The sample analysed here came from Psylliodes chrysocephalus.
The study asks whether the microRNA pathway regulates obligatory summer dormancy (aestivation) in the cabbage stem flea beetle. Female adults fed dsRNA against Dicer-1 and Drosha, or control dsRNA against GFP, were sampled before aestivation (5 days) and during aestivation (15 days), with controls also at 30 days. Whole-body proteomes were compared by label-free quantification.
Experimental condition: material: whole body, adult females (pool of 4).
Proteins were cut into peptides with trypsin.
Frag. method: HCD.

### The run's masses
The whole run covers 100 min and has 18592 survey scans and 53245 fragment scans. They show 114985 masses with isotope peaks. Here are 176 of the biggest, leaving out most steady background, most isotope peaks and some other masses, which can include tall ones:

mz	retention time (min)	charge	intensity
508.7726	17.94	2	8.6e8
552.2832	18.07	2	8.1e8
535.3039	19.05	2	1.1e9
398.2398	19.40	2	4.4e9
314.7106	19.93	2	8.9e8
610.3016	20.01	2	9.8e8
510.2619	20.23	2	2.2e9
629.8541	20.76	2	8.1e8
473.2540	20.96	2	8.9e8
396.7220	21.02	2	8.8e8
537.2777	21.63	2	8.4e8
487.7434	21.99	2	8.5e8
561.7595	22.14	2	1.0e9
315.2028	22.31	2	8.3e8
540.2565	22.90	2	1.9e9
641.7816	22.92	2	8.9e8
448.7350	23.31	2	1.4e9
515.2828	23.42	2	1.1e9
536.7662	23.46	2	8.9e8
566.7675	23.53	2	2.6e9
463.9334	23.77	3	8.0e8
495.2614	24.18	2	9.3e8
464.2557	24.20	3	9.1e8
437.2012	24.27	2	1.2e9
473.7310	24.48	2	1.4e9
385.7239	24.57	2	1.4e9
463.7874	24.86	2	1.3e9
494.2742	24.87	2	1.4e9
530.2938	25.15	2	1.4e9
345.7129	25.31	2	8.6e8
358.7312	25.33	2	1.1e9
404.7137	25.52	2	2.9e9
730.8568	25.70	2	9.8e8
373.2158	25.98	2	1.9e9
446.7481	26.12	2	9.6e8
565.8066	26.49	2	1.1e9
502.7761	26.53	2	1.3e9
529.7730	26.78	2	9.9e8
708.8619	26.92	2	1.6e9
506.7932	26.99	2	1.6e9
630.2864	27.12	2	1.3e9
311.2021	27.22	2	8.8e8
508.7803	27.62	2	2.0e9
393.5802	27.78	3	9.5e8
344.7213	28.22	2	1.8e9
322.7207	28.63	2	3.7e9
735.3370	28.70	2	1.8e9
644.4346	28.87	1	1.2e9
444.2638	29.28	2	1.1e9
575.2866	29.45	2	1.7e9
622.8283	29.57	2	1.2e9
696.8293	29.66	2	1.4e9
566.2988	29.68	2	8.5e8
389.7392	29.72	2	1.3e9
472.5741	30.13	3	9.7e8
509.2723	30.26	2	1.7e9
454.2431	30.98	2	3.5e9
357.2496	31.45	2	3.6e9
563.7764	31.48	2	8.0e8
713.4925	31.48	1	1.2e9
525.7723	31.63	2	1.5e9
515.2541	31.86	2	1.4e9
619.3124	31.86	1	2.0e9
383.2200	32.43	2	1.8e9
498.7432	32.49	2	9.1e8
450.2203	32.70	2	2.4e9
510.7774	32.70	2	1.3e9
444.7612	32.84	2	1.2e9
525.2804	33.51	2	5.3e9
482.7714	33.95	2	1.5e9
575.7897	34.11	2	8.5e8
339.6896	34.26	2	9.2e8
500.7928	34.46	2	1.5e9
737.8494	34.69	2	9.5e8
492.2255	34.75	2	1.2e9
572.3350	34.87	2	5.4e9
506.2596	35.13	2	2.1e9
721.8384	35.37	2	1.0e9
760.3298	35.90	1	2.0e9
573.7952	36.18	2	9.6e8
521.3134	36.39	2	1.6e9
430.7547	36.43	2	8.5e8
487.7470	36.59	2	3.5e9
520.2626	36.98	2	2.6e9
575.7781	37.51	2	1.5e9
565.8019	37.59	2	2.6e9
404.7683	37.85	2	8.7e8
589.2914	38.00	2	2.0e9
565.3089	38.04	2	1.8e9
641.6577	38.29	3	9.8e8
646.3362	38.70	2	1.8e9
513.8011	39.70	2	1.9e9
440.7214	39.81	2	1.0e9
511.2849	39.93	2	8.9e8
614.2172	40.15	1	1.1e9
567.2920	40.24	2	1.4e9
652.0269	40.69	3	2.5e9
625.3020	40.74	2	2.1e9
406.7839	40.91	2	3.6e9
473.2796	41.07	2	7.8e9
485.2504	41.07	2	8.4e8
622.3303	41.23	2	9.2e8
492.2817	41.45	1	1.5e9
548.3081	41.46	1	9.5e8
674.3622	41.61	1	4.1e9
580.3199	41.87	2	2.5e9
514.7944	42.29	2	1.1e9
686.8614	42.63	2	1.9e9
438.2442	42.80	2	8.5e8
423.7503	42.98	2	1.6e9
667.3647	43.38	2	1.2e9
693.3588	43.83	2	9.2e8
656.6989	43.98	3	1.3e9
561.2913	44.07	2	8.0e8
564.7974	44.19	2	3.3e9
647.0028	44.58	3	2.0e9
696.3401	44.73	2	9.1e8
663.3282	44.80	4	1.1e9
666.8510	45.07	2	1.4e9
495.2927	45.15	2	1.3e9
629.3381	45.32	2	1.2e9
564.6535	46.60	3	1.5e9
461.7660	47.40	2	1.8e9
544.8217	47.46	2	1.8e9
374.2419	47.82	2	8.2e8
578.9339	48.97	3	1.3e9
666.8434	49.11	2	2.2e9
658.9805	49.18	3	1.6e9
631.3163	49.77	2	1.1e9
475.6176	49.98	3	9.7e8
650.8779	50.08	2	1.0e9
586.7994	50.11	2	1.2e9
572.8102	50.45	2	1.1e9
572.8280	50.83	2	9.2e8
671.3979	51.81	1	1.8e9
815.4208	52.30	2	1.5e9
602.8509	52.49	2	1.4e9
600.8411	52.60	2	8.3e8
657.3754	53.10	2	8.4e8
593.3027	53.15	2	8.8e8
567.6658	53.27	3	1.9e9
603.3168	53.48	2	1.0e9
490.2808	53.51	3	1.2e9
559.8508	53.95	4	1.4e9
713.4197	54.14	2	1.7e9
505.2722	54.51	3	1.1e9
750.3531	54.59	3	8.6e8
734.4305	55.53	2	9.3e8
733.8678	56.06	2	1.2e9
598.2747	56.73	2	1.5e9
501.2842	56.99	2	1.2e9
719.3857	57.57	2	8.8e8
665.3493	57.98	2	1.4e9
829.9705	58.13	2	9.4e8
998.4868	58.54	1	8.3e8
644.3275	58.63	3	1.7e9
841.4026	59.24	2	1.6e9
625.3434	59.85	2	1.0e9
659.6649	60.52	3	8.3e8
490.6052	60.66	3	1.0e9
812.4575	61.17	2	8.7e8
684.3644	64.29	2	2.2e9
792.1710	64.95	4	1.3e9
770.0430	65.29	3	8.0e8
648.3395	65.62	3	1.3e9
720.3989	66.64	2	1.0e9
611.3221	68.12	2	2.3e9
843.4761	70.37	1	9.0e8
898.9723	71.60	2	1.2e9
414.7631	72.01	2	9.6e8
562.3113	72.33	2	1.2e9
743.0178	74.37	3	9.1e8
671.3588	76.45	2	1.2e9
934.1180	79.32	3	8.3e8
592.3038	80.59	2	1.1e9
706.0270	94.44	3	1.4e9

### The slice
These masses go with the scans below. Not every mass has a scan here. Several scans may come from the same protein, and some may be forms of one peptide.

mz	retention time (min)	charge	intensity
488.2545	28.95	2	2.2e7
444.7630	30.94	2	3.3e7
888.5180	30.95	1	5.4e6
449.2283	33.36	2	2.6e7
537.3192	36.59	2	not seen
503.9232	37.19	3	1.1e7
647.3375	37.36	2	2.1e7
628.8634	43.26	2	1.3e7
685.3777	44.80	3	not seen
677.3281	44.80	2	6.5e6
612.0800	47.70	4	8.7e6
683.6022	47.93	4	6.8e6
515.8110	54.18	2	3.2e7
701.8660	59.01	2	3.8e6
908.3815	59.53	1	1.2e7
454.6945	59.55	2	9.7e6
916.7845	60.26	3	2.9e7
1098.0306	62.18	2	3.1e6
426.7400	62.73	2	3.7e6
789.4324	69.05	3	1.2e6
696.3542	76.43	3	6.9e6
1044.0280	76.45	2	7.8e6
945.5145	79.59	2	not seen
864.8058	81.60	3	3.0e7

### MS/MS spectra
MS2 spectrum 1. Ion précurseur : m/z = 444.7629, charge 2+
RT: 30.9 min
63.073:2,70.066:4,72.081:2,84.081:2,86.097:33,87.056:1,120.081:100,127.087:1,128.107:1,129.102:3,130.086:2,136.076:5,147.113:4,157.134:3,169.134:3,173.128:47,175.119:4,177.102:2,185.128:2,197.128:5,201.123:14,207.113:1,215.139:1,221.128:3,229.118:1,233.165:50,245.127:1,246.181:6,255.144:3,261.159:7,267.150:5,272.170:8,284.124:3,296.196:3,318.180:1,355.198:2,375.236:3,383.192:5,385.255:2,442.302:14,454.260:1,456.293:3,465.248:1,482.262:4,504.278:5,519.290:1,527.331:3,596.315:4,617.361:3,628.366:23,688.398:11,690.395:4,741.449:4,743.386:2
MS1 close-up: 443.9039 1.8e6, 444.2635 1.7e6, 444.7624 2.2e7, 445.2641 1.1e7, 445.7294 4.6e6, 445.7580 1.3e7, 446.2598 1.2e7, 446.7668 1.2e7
Identified fragments: 120.08 -> immonium F, 233.17 -> a2+, 86.10 -> immonium L/I, 628.37 -> y6+, 442.30 -> y4+, 261.16 -> b2+, 246.18 -> y2+, 197.13 -> int(PV), 383.19 -> int(GEPV), 741.45 -> y7+, 70.07 -> immonium P, 147.11 -> y1+, 169.13 -> int(PV-CO), 296.20 -> int(PVV), 284.12 -> int(GEP), 129.10 -> y1-H2O+, 72.08 -> immonium V, 130.09 -> y1-NH3+, 84.08 -> immonium K-NH3, 318.18 -> b3+
Proposed peptide: FLGEPVVK
Match probability: 0.95
Alternative assignments: nothing close
Protein: Saccharopine dehydrogenase NADP binding domain-containing protein (PSYICH_LOCUS12956, A0A9P0D3T0)

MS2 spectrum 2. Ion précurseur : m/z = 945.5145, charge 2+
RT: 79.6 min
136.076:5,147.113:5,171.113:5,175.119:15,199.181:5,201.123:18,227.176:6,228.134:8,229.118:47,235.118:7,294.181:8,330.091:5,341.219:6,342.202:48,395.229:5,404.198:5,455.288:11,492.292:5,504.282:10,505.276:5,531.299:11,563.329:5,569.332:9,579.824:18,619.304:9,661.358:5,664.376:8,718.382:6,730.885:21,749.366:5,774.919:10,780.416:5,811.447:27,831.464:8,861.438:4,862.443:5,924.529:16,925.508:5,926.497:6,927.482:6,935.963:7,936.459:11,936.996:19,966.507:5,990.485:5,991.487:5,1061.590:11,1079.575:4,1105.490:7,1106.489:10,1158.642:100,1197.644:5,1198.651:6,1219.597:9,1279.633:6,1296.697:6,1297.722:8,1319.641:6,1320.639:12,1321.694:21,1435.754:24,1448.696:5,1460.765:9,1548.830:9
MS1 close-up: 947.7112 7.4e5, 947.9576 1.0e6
Identified fragments: 1158.64 -> y10+, 342.20 -> b3+, 229.12 -> b2+, 811.45 -> y7+, 1435.75 -> y12+, 1321.69 -> y11+, 937.00 -> prec-NH3++, 579.82 -> y10++, 201.12 -> a2+, 924.53 -> y8+, 175.12 -> y1+, 455.29 -> b4+, 1061.59 -> y9+, 531.30 -> y9++, 504.28 -> int(LLNY), 774.92 -> y13++, 1548.83 -> y13+, 569.33 -> b5+, 228.13 -> int(LN), 831.46 -> y14++, 664.38 -> y6+, 235.12 -> int(PH), 227.18 -> int(LL), 341.22 -> int(LLN), 718.38 -> y12++, 966.51 -> b8+, 492.29 -> y4+, 563.33 -> y5+, 136.08 -> immonium Y, 199.18 -> int(LL-CO), 661.36 -> y11++, 171.11 -> int(GL), 1079.58 -> b9+
Proposed peptide: DLLLNYPHIFTAGLFR
Match probability: 0.99
Alternative assignments: nothing close
Protein: Saccharopine dehydrogenase NADP binding domain-containing protein (PSYICH_LOCUS12956, A0A9P0D3T0)

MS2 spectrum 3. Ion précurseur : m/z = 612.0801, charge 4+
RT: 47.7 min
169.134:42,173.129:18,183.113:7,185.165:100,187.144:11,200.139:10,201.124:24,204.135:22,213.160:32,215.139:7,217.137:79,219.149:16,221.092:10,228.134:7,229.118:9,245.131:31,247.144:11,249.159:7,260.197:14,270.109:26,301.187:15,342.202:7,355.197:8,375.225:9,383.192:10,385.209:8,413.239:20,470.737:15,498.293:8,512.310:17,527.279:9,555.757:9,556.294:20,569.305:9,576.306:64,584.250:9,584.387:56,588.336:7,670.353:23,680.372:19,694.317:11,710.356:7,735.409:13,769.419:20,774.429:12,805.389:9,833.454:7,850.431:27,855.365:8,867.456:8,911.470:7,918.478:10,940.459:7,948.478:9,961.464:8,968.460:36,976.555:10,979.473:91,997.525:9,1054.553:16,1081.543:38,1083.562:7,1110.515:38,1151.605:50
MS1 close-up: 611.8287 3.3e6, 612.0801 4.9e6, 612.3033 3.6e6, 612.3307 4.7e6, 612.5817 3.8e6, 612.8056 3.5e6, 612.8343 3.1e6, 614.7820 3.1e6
Identified fragments: 185.17 -> a2+, 576.31 -> y11++, 1151.61 -> y11+, 213.16 -> b2+, 270.11 -> int(PGD), 670.35 -> y6+, 204.14 -> y2+, 769.42 -> y7+, 1054.55 -> y10+, 383.19 -> int(LPGD), 997.53 -> y9+, 569.31 -> y5+, 385.21 -> int(GDIV), 228.13 -> int(GGL)
Proposed peptide: VIYGSPAHQGGLLPGDIVTHIDGK picked at isotope +1
Match probability: 0.90
Alternative assignments: nothing close
Protein: Serine protease HTRA2, mitochondrial (PSYICH_LOCUS349, A0A9P0CDE9)

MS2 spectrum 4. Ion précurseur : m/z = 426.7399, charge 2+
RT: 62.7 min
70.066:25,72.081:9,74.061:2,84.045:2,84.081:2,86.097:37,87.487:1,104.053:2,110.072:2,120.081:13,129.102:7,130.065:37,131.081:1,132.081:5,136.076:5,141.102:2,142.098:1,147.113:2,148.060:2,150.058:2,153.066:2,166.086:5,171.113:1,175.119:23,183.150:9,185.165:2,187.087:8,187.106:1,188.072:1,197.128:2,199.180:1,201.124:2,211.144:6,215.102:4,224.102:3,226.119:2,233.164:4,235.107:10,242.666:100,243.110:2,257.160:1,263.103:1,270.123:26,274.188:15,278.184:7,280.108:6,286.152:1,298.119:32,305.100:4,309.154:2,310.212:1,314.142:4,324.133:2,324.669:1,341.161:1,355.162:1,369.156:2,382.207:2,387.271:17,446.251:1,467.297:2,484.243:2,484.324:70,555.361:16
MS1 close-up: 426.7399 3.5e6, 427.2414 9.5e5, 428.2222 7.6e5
Identified fragments: 242.67 -> y4++, 484.32 -> y4+, 86.10 -> immonium L/I, 298.12 -> b2+, 270.12 -> a2+, 70.07 -> immonium P, 175.12 -> y1+, 387.27 -> y3+, 555.36 -> y5+, 274.19 -> y2+, 183.15 -> int(PL-CO), 72.08 -> immonium V, 278.18 -> y5++, 280.11 -> b2-H2O+, 211.14 -> int(PL), 369.16 -> b3+, 84.05 -> a1+, 467.30 -> y4-NH3+, 310.21 -> int(PLV), 257.16 -> y2-NH3+, 341.16 -> a3+
Proposed peptide: [Gln->pyro-Glu]-QWAPLVR
Match probability: 0.99
Alternative assignments: nothing close
Protein: Vacuolar protein sorting-associated protein 62 (PSYICH_LOCUS12780, A0A9P0GJ25)

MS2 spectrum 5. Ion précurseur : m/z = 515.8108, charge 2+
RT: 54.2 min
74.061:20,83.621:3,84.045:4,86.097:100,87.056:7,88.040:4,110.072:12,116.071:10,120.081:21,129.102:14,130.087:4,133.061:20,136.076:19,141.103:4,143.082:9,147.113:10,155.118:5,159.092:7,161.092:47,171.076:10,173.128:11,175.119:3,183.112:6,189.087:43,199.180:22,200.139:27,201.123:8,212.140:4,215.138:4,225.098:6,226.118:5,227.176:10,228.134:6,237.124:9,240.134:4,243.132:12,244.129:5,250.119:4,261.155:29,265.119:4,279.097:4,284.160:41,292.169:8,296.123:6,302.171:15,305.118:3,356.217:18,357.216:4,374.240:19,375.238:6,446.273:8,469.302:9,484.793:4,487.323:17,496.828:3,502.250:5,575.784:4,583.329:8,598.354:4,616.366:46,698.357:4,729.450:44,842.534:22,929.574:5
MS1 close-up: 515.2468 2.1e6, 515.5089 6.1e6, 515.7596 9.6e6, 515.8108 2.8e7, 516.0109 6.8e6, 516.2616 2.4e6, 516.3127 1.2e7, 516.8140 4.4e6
Identified fragments: 86.10 -> immonium L/I, 161.09 -> a2+, 616.37 -> y5+, 729.45 -> y6+, 189.09 -> b2+, 284.16 -> b3-H2O+, 261.16 -> y2+, 200.14 -> int(LN-CO), 199.18 -> int(LI-CO), 842.53 -> y7+, 74.06 -> a1+, 374.24 -> y3+, 356.22 -> int(LIE), 487.32 -> y4+, 302.17 -> b3+, 129.10 -> y1-H2O+, 243.13 -> int(IE), 173.13 -> int(SL-CO), 227.18 -> int(LI), 171.08 -> b2-H2O+, 147.11 -> y1+, 469.30 -> int(LIEL), 201.12 -> int(SL), 87.06 -> immonium N, 183.11 -> int(SL-H2O), 228.13 -> int(LN), 929.57 -> y8+, 244.13 -> y2-NH3+, 598.35 -> y5-H2O+, 84.05 -> immonium E-H2O, 130.09 -> y1-NH3+, 215.14 -> int(IE-CO), 357.22 -> y3-NH3+
Proposed peptide: TSLIELLNK
Match probability: 0.99
Alternative assignments: nothing close
Protein: Saccharopine dehydrogenase NADP binding domain-containing protein (PSYICH_LOCUS12956, A0A9P0D3T0)

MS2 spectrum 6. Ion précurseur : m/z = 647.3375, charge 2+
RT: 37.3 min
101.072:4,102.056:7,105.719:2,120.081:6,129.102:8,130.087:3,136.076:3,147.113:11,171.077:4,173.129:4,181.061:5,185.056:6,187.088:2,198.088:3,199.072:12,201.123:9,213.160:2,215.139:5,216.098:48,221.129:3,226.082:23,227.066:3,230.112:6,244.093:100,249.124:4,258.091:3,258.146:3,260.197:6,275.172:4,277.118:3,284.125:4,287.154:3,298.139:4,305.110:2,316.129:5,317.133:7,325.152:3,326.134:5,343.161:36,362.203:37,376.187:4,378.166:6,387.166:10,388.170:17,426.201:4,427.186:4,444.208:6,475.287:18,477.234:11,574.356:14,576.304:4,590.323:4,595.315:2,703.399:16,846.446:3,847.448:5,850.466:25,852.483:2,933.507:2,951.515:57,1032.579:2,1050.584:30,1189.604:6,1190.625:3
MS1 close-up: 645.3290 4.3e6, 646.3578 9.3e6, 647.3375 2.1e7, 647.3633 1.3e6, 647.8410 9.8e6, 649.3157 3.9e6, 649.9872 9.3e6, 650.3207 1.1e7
Identified fragments: 244.09 -> b2+, 951.52 -> y8+, 216.10 -> a2+, 362.20 -> y3+, 343.16 -> b3+, 1050.58 -> y9+, 850.47 -> y7+, 226.08 -> b2-H2O+, 475.29 -> y4+, 703.40 -> y6+, 574.36 -> y5+, 477.23 -> int(EVTF), 147.11 -> y1+, 201.12 -> int(VT), 129.10 -> y1-H2O+, 102.06 -> immonium E, 378.17 -> int(TFE), 120.08 -> immonium F, 444.21 -> b4+, 326.13 -> b3-NH3+, 426.20 -> b4-H2O+, 173.13 -> int(VT-CO), 427.19 -> b4-NH3+, 275.17 -> y2+, 101.07 -> immonium Q, 376.19 -> int(FEV), 249.12 -> int(TF), 277.12 -> int(FE), 325.15 -> b3-H2O+, 221.13 -> int(TF-CO), 258.15 -> y2-NH3+, 227.07 -> b2-NH3+, 130.09 -> y1-NH3+, 933.51 -> y8-H2O+, 1032.58 -> y9-H2O+, 213.16 -> int(VI)
Proposed peptide: NEVTFEVISQK
Match probability: 0.99
Alternative assignments: nothing close
Protein: Saccharopine dehydrogenase NADP binding domain-containing protein (PSYICH_LOCUS12956, A0A9P0D3T0)

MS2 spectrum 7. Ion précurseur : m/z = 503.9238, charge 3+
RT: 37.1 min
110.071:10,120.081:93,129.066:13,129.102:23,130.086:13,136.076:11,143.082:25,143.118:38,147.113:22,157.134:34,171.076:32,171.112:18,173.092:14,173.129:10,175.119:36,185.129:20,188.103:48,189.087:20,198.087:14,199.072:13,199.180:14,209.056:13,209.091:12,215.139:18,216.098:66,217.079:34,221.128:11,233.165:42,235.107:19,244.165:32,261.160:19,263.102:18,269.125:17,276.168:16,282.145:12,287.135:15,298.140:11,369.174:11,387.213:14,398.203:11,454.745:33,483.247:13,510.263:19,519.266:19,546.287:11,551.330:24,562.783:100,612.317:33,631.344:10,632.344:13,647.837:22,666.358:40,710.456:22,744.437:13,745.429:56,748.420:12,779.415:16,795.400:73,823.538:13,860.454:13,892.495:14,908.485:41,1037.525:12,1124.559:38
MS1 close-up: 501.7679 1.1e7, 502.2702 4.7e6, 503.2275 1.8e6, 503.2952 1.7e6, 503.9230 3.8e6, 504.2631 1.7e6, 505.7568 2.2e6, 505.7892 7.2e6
Identified fragments: 562.78 -> y9++, 120.08 -> immonium F, 795.40 -> y6+, 216.10 -> b2+, 188.10 -> a2+, 908.49 -> y7+, 666.36 -> y5+, 143.12 -> int(AV-CO), 1124.56 -> y9+, 175.12 -> y1+, 454.75 -> y7++, 612.32 -> y10++, 551.33 -> y4+, 647.84 -> y11++, 510.26 -> y8-H2O++, 519.27 -> y8++, 171.11 -> int(AV), 269.13 -> b3-H2O+, 276.17 -> y4++, 287.14 -> b3+, 198.09 -> b2-H2O+, 173.09 -> int(TA), 199.07 -> b2-NH3+, 1037.53 -> y8+, 369.17 -> b4-NH3+, 398.20 -> y6++
Proposed peptide: NTAVSEIEDTFKR
Match probability: 0.99
Alternative assignments: nothing close
Protein: V-type proton ATPase subunit F (PSYICH_LOCUS2141, A0A9P0G843)

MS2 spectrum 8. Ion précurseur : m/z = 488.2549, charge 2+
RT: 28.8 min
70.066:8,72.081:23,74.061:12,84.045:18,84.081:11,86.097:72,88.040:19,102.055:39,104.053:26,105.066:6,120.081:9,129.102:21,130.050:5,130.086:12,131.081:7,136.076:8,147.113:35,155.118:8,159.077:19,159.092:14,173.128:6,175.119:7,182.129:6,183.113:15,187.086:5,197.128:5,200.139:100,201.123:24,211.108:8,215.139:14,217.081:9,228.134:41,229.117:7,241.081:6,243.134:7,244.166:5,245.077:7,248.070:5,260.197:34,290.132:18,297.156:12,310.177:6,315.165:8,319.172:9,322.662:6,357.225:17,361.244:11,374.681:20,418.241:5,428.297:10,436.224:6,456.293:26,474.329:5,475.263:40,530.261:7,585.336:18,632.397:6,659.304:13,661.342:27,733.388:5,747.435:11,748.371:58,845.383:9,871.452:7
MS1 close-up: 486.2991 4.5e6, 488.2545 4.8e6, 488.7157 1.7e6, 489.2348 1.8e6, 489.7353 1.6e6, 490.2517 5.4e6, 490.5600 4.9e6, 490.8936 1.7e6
Identified fragments: 200.14 -> a2+, 86.10 -> immonium L/I, 748.37 -> y7+, 228.13 -> b2+, 475.26 -> y5+, 661.34 -> y6+, 201.12 -> int(LS), 72.08 -> immonium V, 183.11 -> int(LS-H2O), 159.09 -> immonium W, 297.16 -> b3-H2O+, 319.17 -> y3+, 315.17 -> b3+, 211.11 -> b2-NH3+, 175.12 -> y1+, 173.13 -> int(LS-CO), 322.66 -> y6-NH3++, 418.24 -> y4+
Proposed peptide: NLSWGVSGR
Match probability: 0.99
Alternative assignments: nothing close
Protein: Saccharopine dehydrogenase NADP binding domain-containing protein (PSYICH_LOCUS12956, A0A9P0D3T0)
Probable second peptide in the scan: RVTVEEDGTITIK, 3+, precursor 487.60. Ions: 147.11 -> y1+, 260.20 -> y2+, 357.23 -> b3+, 361.24 -> y3+, 456.29 -> b4+, 474.33 -> y4+, 585.34 -> b5+, 632.40 -> y6+

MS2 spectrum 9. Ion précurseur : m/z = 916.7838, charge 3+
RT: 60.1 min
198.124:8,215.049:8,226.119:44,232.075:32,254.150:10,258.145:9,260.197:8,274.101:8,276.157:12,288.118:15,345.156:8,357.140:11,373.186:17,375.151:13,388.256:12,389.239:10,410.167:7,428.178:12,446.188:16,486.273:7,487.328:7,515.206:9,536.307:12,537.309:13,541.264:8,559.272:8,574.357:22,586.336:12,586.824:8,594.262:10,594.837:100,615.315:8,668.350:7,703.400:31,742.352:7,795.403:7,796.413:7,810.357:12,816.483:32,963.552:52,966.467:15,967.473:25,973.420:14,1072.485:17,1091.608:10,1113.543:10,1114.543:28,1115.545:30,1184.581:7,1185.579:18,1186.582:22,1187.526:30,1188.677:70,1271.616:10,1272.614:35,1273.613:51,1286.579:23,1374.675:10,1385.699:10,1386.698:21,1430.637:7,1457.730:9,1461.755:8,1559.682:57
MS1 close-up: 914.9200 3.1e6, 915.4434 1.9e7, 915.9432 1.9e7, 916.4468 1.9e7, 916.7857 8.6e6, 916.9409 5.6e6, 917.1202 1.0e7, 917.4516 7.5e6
Identified fragments: 594.84 -> y10++, 1559.68 -> b15+, 963.55 -> y8+, 226.12 -> int(PQ), 232.08 -> b2+, 816.48 -> y7+, 703.40 -> y6+, 1187.53 -> b11+, 1286.58 -> b12+, 574.36 -> y5+, 1072.49 -> b10+, 373.19 -> int(PQF), 973.42 -> b9+, 537.31 -> y9-H2O++, 388.26 -> y3+, 810.36 -> b8+, 594.26 -> b11++, 1091.61 -> y9+, 615.32 -> int(PQFLE), 1461.76 -> y13+, 260.20 -> y2+, 198.12 -> int(PQ-CO), 345.16 -> b3+, 487.33 -> y4+, 1430.64 -> b14+, 486.27 -> int(PQFL)
Proposed peptide: AC[Carbamidomethyl]IEAGAHYVDVSGEPQFLESVQLK picked at isotope +1
Match probability: 0.99
Alternative assignments: nothing close
Protein: Saccharopine dehydrogenase NADP binding domain-containing protein (PSYICH_LOCUS12956, A0A9P0D3T0)

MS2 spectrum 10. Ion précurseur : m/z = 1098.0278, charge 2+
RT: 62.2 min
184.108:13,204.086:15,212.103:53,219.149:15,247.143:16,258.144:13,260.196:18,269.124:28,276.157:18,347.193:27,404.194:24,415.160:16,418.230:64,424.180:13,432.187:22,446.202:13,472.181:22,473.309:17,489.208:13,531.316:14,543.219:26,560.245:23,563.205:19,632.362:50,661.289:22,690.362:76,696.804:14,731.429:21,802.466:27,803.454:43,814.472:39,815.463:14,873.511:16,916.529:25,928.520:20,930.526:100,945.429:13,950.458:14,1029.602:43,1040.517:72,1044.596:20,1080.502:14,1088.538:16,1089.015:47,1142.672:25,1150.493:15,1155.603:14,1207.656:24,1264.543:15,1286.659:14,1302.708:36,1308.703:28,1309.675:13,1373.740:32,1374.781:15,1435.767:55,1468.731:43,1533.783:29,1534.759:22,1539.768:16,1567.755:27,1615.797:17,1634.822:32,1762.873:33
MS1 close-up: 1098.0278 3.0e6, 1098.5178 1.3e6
Identified fragments: 930.53 -> y10+, 1040.52 -> y21++, 418.23 -> y4+, 212.10 -> b2+, 632.36 -> y6+, 1089.02 -> prec-NH3++, 1029.60 -> y11+, 1302.71 -> y13+, 1762.87 -> y18+, 1373.74 -> y14+, 1634.82 -> y16+, 1533.78 -> y15+, 269.12 -> b3+, 347.19 -> y3+, 802.47 -> y8+, 543.22 -> b6-NH3+, 1142.67 -> y12+, 404.19 -> a4+, 560.25 -> b6+, 472.18 -> b5-NH3+, 432.19 -> b4+, 661.29 -> b7+, 731.43 -> y7+, 276.16 -> y2+, 1088.54 -> prec-H2O++, 873.51 -> y9+, 415.16 -> b4-NH3+, 1264.54 -> b12+, 531.32 -> y5+, 446.20 -> int(PGYGA), 184.11 -> a2+, 489.21 -> b5+, 258.14 -> y2-H2O+
Proposed peptide: NPGYGATC[Carbamidomethyl]AC[Carbamidomethyl]LVGAAVTIAAEK picked at isotope +1
Match probability: 0.90
Alternative assignments: nothing close
Protein: Saccharopine dehydrogenase NADP binding domain-containing protein (PSYICH_LOCUS12956, A0A9P0D3T0)

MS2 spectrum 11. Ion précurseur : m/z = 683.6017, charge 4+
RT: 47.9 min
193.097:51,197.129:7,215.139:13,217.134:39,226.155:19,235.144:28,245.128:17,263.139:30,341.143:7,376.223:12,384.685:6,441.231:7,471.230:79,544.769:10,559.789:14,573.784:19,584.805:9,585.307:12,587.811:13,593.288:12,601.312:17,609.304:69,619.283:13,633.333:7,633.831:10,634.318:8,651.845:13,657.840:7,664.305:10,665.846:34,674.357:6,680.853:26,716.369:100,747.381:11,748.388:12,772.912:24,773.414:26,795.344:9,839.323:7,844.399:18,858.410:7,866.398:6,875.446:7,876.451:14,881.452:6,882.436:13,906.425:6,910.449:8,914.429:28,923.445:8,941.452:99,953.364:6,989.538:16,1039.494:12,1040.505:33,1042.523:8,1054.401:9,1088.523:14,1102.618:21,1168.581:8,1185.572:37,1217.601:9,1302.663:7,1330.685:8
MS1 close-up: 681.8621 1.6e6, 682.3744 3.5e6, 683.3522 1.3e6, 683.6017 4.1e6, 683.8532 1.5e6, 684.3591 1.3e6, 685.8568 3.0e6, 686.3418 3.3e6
Identified fragments: 716.37 -> b13++, 941.45 -> y9+, 471.23 -> y9++, 217.13 -> int(PF-CO), 1185.57 -> y11+, 680.85 -> b12++, 773.41 -> b14++ 13C, 772.91 -> b14++, 844.40 -> y8+, 245.13 -> int(PF), 601.31 -> y5+, 1088.52 -> y10+, 587.81 -> b11++, 215.14 -> b2+, 593.29 -> y11++, 544.77 -> y10++, 923.45 -> y9-H2O+, 1168.58 -> b22-NH3++, 341.14 -> int(PGAD), 197.13 -> b2-H2O+, 657.84 -> y24++++
Proposed peptide: TLPHRPC[Carbamidomethyl]VVGGWALPFPGADHSVMK picked at isotope +2
Match probability: 0.90
Alternative assignments: nothing close
Protein: Saccharopine dehydrogenase NADP binding domain-containing protein (PSYICH_LOCUS12956, A0A9P0D3T0)

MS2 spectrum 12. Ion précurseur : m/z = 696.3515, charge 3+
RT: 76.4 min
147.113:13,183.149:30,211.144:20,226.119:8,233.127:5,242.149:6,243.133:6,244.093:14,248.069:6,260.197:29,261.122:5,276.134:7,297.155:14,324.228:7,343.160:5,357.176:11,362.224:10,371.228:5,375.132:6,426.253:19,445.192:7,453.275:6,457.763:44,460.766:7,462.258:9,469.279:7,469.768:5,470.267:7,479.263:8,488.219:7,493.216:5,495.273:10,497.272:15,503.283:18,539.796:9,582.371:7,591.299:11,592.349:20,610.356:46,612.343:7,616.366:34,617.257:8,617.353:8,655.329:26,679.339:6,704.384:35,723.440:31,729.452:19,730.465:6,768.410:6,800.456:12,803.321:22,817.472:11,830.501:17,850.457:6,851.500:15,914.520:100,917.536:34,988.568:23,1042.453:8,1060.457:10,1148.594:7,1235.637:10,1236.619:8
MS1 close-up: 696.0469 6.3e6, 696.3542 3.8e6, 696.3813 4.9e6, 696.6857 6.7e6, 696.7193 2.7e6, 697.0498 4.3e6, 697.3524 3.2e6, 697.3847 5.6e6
Identified fragments: 914.52 -> y8+, 457.76 -> y8++, 704.38 -> y6+, 260.20 -> y2+, 655.33 -> int(PIIESD), 803.32 -> b8+, 244.09 -> int(GGE), 147.11 -> y1+, 357.18 -> int(GGEI), 591.30 -> y5+, 817.47 -> y7+, 1060.46 -> b11+, 462.26 -> y4+, 1042.45 -> b11-H2O+, 617.26 -> b6+, 488.22 -> b5+, 445.19 -> int(IESD), 324.23 -> int(IPI), 375.13 -> b4+, 371.23 -> int(LSGI)
Proposed peptide: MGGEIEADLSGIPIIESDIK
Match probability: 0.90
Alternative assignments: nothing close
Protein: Saccharopine dehydrogenase NADP binding domain-containing protein (PSYICH_LOCUS12956, A0A9P0D3T0)

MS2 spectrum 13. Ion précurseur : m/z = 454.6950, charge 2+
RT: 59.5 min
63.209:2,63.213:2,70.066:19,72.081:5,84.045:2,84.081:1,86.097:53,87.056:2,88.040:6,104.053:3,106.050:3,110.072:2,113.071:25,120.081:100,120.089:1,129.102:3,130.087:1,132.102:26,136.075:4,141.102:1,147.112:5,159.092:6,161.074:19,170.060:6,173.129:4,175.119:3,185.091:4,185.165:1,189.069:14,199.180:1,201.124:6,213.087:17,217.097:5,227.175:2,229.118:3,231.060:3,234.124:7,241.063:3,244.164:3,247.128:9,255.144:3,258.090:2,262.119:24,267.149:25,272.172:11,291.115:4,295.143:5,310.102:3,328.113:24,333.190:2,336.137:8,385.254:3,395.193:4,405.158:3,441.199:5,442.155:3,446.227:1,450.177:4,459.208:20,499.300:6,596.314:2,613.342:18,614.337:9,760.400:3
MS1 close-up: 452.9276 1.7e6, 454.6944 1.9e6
Identified fragments: 120.08 -> immonium F, 86.10 -> immonium L/I, 132.10 -> y1+, 262.12 -> int(FN), 328.11 -> int(PDD), 459.21 -> y4+, 161.07 -> a2+, 70.07 -> immonium P, 213.09 -> int(PD), 189.07 -> b2+, 247.13 -> y2+, 336.14 -> b3+, 234.12 -> int(FN-CO), 88.04 -> immonium D, 441.20 -> y4-H2O+, 450.18 -> b4+, 185.09 -> int(PD-CO), 104.05 -> immonium M, 231.06 -> int(DD), 229.12 -> y2-H2O+, 442.16 -> int(NPDD), 87.06 -> immonium N
Proposed peptide: GMFNPDDL
Match probability: 0.95
Alternative assignments: nothing close
Protein: V-type proton ATPase subunit F (PSYICH_LOCUS2141, A0A9P0G843)

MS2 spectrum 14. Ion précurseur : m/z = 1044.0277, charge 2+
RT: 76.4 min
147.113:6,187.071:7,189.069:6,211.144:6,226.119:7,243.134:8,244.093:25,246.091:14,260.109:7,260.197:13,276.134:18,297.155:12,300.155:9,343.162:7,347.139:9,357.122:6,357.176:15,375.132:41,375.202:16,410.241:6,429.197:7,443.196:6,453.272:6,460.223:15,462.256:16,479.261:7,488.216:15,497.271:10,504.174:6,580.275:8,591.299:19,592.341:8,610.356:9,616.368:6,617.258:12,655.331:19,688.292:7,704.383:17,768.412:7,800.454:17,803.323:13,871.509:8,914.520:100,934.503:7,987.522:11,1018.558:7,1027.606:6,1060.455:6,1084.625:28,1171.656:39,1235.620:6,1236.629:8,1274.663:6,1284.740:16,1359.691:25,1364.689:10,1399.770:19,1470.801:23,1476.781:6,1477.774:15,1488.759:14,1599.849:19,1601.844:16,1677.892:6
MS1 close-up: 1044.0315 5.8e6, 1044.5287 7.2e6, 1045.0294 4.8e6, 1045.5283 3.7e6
The same neutral mass as scan 12, in a different charge state and at about the same time. The peaks in common include scan 12's b8+, b11+, y1+, y2+, y4+, y5+, y6+ and y8+.
Identified fragments: 914.52 -> y8+, 375.13 -> b4+, 1171.66 -> y11+, 1084.63 -> y10+, 244.09 -> int(GGE), 1470.80 -> y14+, 1399.77 -> y13+, 1599.85 -> y15+, 655.33 -> int(PIIESD), 591.30 -> y5+, 704.38 -> y6+, 462.26 -> y4+, 1284.74 -> y12+, 357.18 -> int(GGEI), 488.22 -> b5+, 460.22 -> a5+, 246.09 -> b3+, 260.20 -> y2+, 803.32 -> b8+, 617.26 -> b6+, 347.14 -> a4+, 300.16 -> int(GEI), 243.13 -> int(EI), 429.20 -> int(GEIE), 688.29 -> b7+, 187.07 -> int(GE), 147.11 -> y1+, 211.14 -> int(IP), 189.07 -> b2+, 357.12 -> b4-H2O+, 453.27 -> int(PIIE), 1027.61 -> y9+, 1060.46 -> b11+
Proposed peptide: MGGEIEADLSGIPIIESDIK
Match probability: 0.90
Alternative assignments: nothing close
Protein: Saccharopine dehydrogenase NADP binding domain-containing protein (PSYICH_LOCUS12956, A0A9P0D3T0)

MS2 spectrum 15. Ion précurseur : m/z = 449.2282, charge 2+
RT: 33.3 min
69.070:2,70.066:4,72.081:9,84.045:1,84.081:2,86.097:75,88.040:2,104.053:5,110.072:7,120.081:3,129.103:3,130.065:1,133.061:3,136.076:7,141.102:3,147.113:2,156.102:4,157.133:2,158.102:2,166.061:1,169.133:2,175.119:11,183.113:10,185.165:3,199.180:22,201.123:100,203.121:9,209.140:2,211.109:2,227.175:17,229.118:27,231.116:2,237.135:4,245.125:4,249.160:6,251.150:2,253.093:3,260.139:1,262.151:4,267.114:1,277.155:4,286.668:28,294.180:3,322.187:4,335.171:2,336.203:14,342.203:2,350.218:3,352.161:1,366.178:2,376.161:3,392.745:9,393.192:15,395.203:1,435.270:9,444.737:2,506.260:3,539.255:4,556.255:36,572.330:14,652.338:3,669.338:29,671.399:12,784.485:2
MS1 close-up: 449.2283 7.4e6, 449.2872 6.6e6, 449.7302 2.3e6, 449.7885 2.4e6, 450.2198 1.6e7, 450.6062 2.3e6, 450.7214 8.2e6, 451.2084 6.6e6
Identified fragments: -
Proposed peptide: unidentified

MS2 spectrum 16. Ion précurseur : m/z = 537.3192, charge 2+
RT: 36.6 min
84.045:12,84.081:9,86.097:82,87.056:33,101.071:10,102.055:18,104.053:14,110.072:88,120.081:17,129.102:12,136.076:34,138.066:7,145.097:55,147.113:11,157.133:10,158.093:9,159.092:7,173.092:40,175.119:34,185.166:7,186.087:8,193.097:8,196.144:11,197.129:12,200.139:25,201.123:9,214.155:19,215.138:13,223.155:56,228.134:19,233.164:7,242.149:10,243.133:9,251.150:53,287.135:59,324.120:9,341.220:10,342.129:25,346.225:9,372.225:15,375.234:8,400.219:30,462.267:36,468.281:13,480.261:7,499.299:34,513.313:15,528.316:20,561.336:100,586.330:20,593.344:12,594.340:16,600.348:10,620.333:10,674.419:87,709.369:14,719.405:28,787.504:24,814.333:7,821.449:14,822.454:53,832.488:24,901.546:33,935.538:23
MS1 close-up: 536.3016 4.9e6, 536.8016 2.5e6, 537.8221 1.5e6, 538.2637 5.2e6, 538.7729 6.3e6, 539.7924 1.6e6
Identified fragments: 86.10 -> immonium L/I, 462.27 -> y4+, 175.12 -> y1+, 719.41 -> y7+, 832.49 -> y8+, 528.32 -> prec-H2O++, 214.16 -> a2+, 84.05 -> immonium Q-NH3, 101.07 -> a1+, 242.15 -> b2+, 158.09 -> y1-NH3+, 375.23 -> y3+
Proposed peptide: QIIGSISISR
Match probability: 0.98
Alternative assignments: nothing close
Protein: Tr-type G domain-containing protein (PSYICH_LOCUS13015, A0A9P0DA96)

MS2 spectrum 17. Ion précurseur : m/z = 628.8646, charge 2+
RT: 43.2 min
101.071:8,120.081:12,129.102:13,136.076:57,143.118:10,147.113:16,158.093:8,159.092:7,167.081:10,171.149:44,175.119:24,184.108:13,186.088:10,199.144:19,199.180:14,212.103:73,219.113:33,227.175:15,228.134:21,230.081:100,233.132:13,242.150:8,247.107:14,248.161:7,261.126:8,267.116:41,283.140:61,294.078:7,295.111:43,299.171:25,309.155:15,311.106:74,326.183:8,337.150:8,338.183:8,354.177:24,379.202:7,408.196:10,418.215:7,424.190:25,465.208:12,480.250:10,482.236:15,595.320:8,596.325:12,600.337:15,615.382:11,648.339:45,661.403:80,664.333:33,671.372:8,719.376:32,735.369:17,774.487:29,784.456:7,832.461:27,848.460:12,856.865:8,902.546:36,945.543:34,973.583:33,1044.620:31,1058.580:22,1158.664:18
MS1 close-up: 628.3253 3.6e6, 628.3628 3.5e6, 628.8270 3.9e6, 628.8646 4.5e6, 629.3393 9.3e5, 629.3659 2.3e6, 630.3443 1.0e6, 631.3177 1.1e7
Identified fragments: 661.40 -> y5+, 212.10 -> b2+, 283.14 -> b3+, 136.08 -> immonium Y, 902.55 -> y7+, 973.58 -> y8+, 1044.62 -> y9+, 774.49 -> y6+, 175.12 -> y1+, 354.18 -> b4+, 1158.66 -> y10+, 482.24 -> b5+, 184.11 -> a2+, 465.21 -> b5-NH3+, 596.33 -> b6+ 13C, 337.15 -> b4-NH3+, 101.07 -> immonium Q, 595.32 -> b6+, 158.09 -> y1-NH3+, 338.18 -> y2+, 326.18 -> a4+
Proposed peptide: PNAAQLPIIYR picked at isotope +1
Match probability: 0.90
Alternative assignments: nothing close
Protein: Prohibitin (PSYICH_LOCUS3127, A0A9P0CH14)
Probable second peptide in the scan: YM[Oxidation]ILAPATMTK, 2+, precursor 628.33. Ions: 147.11 -> y1+, 248.16 -> y2+, 311.11 -> b2+, 379.20 -> y3+, 424.19 -> b3+, 480.25 -> y4+, 648.34 -> y6+, 719.38 -> y7+, 832.46 -> y8+, 945.54 -> y9+

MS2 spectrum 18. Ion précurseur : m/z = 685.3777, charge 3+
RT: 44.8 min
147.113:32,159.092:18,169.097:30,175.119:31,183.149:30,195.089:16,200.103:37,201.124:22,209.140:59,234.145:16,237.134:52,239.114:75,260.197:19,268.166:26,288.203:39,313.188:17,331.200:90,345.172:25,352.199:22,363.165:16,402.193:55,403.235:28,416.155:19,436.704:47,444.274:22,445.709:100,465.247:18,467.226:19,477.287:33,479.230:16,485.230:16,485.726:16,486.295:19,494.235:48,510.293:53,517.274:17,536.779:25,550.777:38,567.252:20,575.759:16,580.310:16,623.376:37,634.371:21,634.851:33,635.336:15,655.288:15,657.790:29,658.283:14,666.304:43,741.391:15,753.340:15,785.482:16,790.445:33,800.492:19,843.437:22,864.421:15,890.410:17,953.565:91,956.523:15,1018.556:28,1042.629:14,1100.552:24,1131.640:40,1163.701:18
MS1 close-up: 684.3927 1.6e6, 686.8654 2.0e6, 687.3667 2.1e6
Identified fragments: 445.71 -> b8++, 953.57 -> y9+, 331.20 -> y3+, 209.14 -> a2+, 402.19 -> b7++, 510.29 -> int(PAVLE), 237.13 -> b2+, 494.24 -> b9++, 436.70 -> b8-H2O++, 550.78 -> b10++, 623.38 -> int(PAVLEI), 477.29 -> y9++, 147.11 -> y1+, 169.10 -> int(PA), 268.17 -> int(PAV), 345.17 -> b6++, 1100.55 -> b10+, 465.25 -> b4+, 1163.70 -> y11+, 313.19 -> y3-H2O+, 890.41 -> b8+, 485.73 -> b9-NH3++, 485.23 -> b9-H2O++, 785.48 -> y7+, 234.15 -> y2+
Proposed peptide: HVIDSHNSPIPAVLEIPSK picked at isotope +1
Match probability: 0.99
Alternative assignments: nothing close
Protein: V-type proton ATPase subunit F (PSYICH_LOCUS2141, A0A9P0G843)

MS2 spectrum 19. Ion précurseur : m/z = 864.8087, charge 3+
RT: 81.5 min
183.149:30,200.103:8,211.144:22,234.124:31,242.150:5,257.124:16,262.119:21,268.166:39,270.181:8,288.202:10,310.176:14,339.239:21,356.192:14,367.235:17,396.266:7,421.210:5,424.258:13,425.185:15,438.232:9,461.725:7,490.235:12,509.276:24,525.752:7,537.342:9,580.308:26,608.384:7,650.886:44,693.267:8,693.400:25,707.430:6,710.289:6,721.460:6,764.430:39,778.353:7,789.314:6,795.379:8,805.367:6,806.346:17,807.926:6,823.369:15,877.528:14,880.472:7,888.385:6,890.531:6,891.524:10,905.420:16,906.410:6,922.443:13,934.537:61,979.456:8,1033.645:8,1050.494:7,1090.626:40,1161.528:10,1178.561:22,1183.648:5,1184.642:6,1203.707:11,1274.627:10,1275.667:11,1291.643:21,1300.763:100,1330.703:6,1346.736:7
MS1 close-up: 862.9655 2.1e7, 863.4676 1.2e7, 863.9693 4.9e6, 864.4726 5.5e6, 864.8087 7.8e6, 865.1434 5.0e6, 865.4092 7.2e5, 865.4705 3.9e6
Identified fragments: -
Proposed peptide: no peptide assigned

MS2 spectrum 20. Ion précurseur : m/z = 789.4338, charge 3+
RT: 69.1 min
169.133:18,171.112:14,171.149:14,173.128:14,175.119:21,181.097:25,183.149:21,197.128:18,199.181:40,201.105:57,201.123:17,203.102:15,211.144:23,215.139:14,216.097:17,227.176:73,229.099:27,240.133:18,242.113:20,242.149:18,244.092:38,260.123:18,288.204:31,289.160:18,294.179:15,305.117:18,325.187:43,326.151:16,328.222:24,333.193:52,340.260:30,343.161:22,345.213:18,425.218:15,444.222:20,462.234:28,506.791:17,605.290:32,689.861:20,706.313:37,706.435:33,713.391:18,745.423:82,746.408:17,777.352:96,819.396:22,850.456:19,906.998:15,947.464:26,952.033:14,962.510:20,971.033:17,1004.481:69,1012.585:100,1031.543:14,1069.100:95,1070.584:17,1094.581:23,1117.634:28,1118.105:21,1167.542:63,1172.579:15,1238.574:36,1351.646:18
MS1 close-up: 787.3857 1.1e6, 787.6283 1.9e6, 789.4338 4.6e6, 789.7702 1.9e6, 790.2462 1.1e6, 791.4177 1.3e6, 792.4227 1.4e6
Identified fragments: 1012.59 -> y9+, 1069.10 -> y19++, 201.11 -> a2+, 333.19 -> y2+, 325.19 -> int(PVQ), 462.23 -> y3+, 1117.63 -> y20++, 229.10 -> b2+, 962.51 -> y17-NH3++, 444.22 -> y3-H2O+, 850.46 -> y15++, 242.15 -> int(GAI), 506.79 -> y9++, 971.03 -> y17++, 326.15 -> b3+, 907.00 -> y16++, 294.18 -> int(PPV), 425.22 -> b4+
Proposed peptide: MPPVQISELTEKPGAILVEWK picked at isotope +1
Match probability: 0.90
Alternative assignments: nothing close
Protein: Fibronectin type-III domain-containing protein (PSYICH_LOCUS13372, A0A9P0DAL4)

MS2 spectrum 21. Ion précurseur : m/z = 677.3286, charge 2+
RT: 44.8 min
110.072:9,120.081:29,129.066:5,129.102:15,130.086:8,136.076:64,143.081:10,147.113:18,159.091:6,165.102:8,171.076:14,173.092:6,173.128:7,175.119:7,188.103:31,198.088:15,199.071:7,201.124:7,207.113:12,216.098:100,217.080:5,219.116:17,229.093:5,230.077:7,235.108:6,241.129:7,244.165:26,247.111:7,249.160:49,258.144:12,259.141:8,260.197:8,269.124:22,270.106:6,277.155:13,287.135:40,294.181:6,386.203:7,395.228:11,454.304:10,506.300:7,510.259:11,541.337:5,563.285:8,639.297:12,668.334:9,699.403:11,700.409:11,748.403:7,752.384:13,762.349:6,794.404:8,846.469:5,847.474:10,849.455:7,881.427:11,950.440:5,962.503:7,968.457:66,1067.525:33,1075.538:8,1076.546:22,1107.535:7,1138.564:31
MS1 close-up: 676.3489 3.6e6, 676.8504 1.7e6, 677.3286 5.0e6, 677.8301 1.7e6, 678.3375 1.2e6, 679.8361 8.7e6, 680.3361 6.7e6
Compared with scan 7, this peptide measures about 156.11 Da lighter. The peaks in common include scan 7's b2+ and b3+. Shifted by that mass: that scan's y4+ to 395.23 (y3+ here), y5+ to 510.26 (y4+ here), y6+ to 639.30 (y5+ here), y7+ to 752.38 (y6+ here), y8+ to 881.43 (y7+ here).
Identified fragments: 216.10 -> b2+, 968.46 -> y8+, 287.14 -> b3+, 1067.53 -> y9+, 188.10 -> a2+, 1138.56 -> y10+, 120.08 -> immonium F, 269.12 -> b3-H2O+, 147.11 -> y1+, 198.09 -> b2-H2O+, 129.10 -> y1-H2O+, 277.16 -> y2-NH3+, 752.38 -> y6+, 639.30 -> y5+, 258.14 -> int(AVS), 395.23 -> y3+, 510.26 -> y4+, 881.43 -> y7+, 130.09 -> y1-NH3+, 259.14 -> a3+, 386.20 -> b4+, 199.07 -> b2-NH3+, 270.11 -> b3-NH3+, 294.18 -> y2+, 173.09 -> int(TA), 950.44 -> y8-H2O+, 217.08 -> int(SE)
Proposed peptide: NTAVSEIEDTFK
Match probability: 0.99
Alternative assignments: nothing close
Protein: V-type proton ATPase subunit F (PSYICH_LOCUS2141, A0A9P0G843)
Probable second peptide in the scan: YLNDFSASPLPK, 2+, precursor 676.35. Ions: 244.17 -> y2+, 454.30 -> y4+, 541.34 -> y5+, 699.40 -> y7+, 846.47 -> y8+, 1075.54 -> y10+

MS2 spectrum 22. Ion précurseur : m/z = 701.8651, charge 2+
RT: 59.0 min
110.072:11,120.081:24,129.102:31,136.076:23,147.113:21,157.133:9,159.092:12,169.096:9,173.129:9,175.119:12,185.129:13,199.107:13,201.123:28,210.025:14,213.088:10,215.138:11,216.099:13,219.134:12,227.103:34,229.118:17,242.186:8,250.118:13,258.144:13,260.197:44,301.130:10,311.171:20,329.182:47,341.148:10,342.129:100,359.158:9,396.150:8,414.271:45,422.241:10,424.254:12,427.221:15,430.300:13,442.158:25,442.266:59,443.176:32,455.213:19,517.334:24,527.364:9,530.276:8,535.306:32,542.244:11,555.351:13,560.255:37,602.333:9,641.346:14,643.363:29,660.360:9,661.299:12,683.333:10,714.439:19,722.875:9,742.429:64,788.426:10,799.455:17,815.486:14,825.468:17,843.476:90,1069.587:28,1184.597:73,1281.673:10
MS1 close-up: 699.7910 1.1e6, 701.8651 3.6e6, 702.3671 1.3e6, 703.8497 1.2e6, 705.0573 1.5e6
Identified fragments: 342.13 -> int(PED), 843.48 -> b7+, 1184.60 -> b10+, 742.43 -> b6+, 560.26 -> y5+, 443.18 -> int(TPED), 643.36 -> b5+, 201.12 -> y2-H2O+, 455.21 -> int(PEDL), 825.47 -> b7-H2O+, 427.22 -> int(VTPE), 815.49 -> a7+, 661.30 -> y6+, 219.13 -> y2+, 542.24 -> y5-H2O+, 422.24 -> b7++, 530.28 -> b4+
Proposed peptide: RMELIVTPEDLS
Match probability: 0.99
Alternative assignments: nothing close
Protein: Serine protease HTRA2, mitochondrial (PSYICH_LOCUS349, A0A9P0CDE9)

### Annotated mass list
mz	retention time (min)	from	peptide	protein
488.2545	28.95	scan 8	NLSWGVSGR	Saccharopine dehydrogenase NADP binding domain-containing protein (A0A9P0D3T0)
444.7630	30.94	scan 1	FLGEPVVK	Saccharopine dehydrogenase NADP binding domain-containing protein (A0A9P0D3T0)
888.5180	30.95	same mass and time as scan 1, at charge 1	FLGEPVVK	Saccharopine dehydrogenase NADP binding domain-containing protein (A0A9P0D3T0)
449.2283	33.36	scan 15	no label	-
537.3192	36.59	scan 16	QIIGSISISR	Tr-type G domain-containing protein (A0A9P0DA96)
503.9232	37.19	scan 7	NTAVSEIEDTFKR	V-type proton ATPase subunit F (A0A9P0G843)
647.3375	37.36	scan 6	NEVTFEVISQK	Saccharopine dehydrogenase NADP binding domain-containing protein (A0A9P0D3T0)
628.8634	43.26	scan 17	PNAAQLPIIYR picked at isotope +1	Prohibitin (A0A9P0CH14)
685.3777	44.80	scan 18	HVIDSHNSPIPAVLEIPSK picked at isotope +1	V-type proton ATPase subunit F (A0A9P0G843)
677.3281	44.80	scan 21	NTAVSEIEDTFK	V-type proton ATPase subunit F (A0A9P0G843)
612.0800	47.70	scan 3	VIYGSPAHQGGLLPGDIVTHIDGK picked at isotope +1	Serine protease HTRA2, mitochondrial (A0A9P0CDE9)
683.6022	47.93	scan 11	TLPHRPC[Carbamidomethyl]VVGGWALPFPGADHSVMK picked at isotope +2	Saccharopine dehydrogenase NADP binding domain-containing protein (A0A9P0D3T0)
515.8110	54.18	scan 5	TSLIELLNK	Saccharopine dehydrogenase NADP binding domain-containing protein (A0A9P0D3T0)
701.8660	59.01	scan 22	RMELIVTPEDLS	Serine protease HTRA2, mitochondrial (A0A9P0CDE9)
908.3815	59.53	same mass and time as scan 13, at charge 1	GMFNPDDL	V-type proton ATPase subunit F (A0A9P0G843)
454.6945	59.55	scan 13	GMFNPDDL	V-type proton ATPase subunit F (A0A9P0G843)
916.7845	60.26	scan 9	AC[Carbamidomethyl]IEAGAHYVDVSGEPQFLESVQLK picked at isotope +1	Saccharopine dehydrogenase NADP binding domain-containing protein (A0A9P0D3T0)
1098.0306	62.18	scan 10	NPGYGATC[Carbamidomethyl]AC[Carbamidomethyl]LVGAAVTIAAEK picked at isotope +1	Saccharopine dehydrogenase NADP binding domain-containing protein (A0A9P0D3T0)
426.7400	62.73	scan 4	[Gln->pyro-Glu]-QWAPLVR	Vacuolar protein sorting-associated protein 62 (A0A9P0GJ25)
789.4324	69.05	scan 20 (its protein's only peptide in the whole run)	MPPVQISELTEKPGAILVEWK picked at isotope +1	Fibronectin type-III domain-containing protein (A0A9P0DAL4) (rests on one peptide)
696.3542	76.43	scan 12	MGGEIEADLSGIPIIESDIK	Saccharopine dehydrogenase NADP binding domain-containing protein (A0A9P0D3T0)
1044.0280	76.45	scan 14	MGGEIEADLSGIPIIESDIK	Saccharopine dehydrogenase NADP binding domain-containing protein (A0A9P0D3T0)
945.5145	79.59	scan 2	DLLLNYPHIFTAGLFR	Saccharopine dehydrogenase NADP binding domain-containing protein (A0A9P0D3T0)
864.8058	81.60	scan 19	no label	-

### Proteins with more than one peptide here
- Scans 1, 2, 5, 6, 8, 9, 10, 11, 12 and 14: 9 peptides of Saccharopine dehydrogenase NADP binding domain-containing protein (PSYICH_LOCUS12956, A0A9P0D3T0). These scans cover residues 37-45, 57-76, 100-132, 232-256, 306-321, 372-393 and 412-431 of its 433 residues.
- Scans 3 and 22: 2 peptides of Serine protease HTRA2, mitochondrial (PSYICH_LOCUS349, A0A9P0CDE9). These scans cover residues 343-366 and 396-407 of its 407 residues.
- Scans 7, 13, 18 and 21: 4 peptides of V-type proton ATPase subunit F (PSYICH_LOCUS2141, A0A9P0G843). These scans cover residues 46-58, 80-98 and 115-122 of its 122 residues.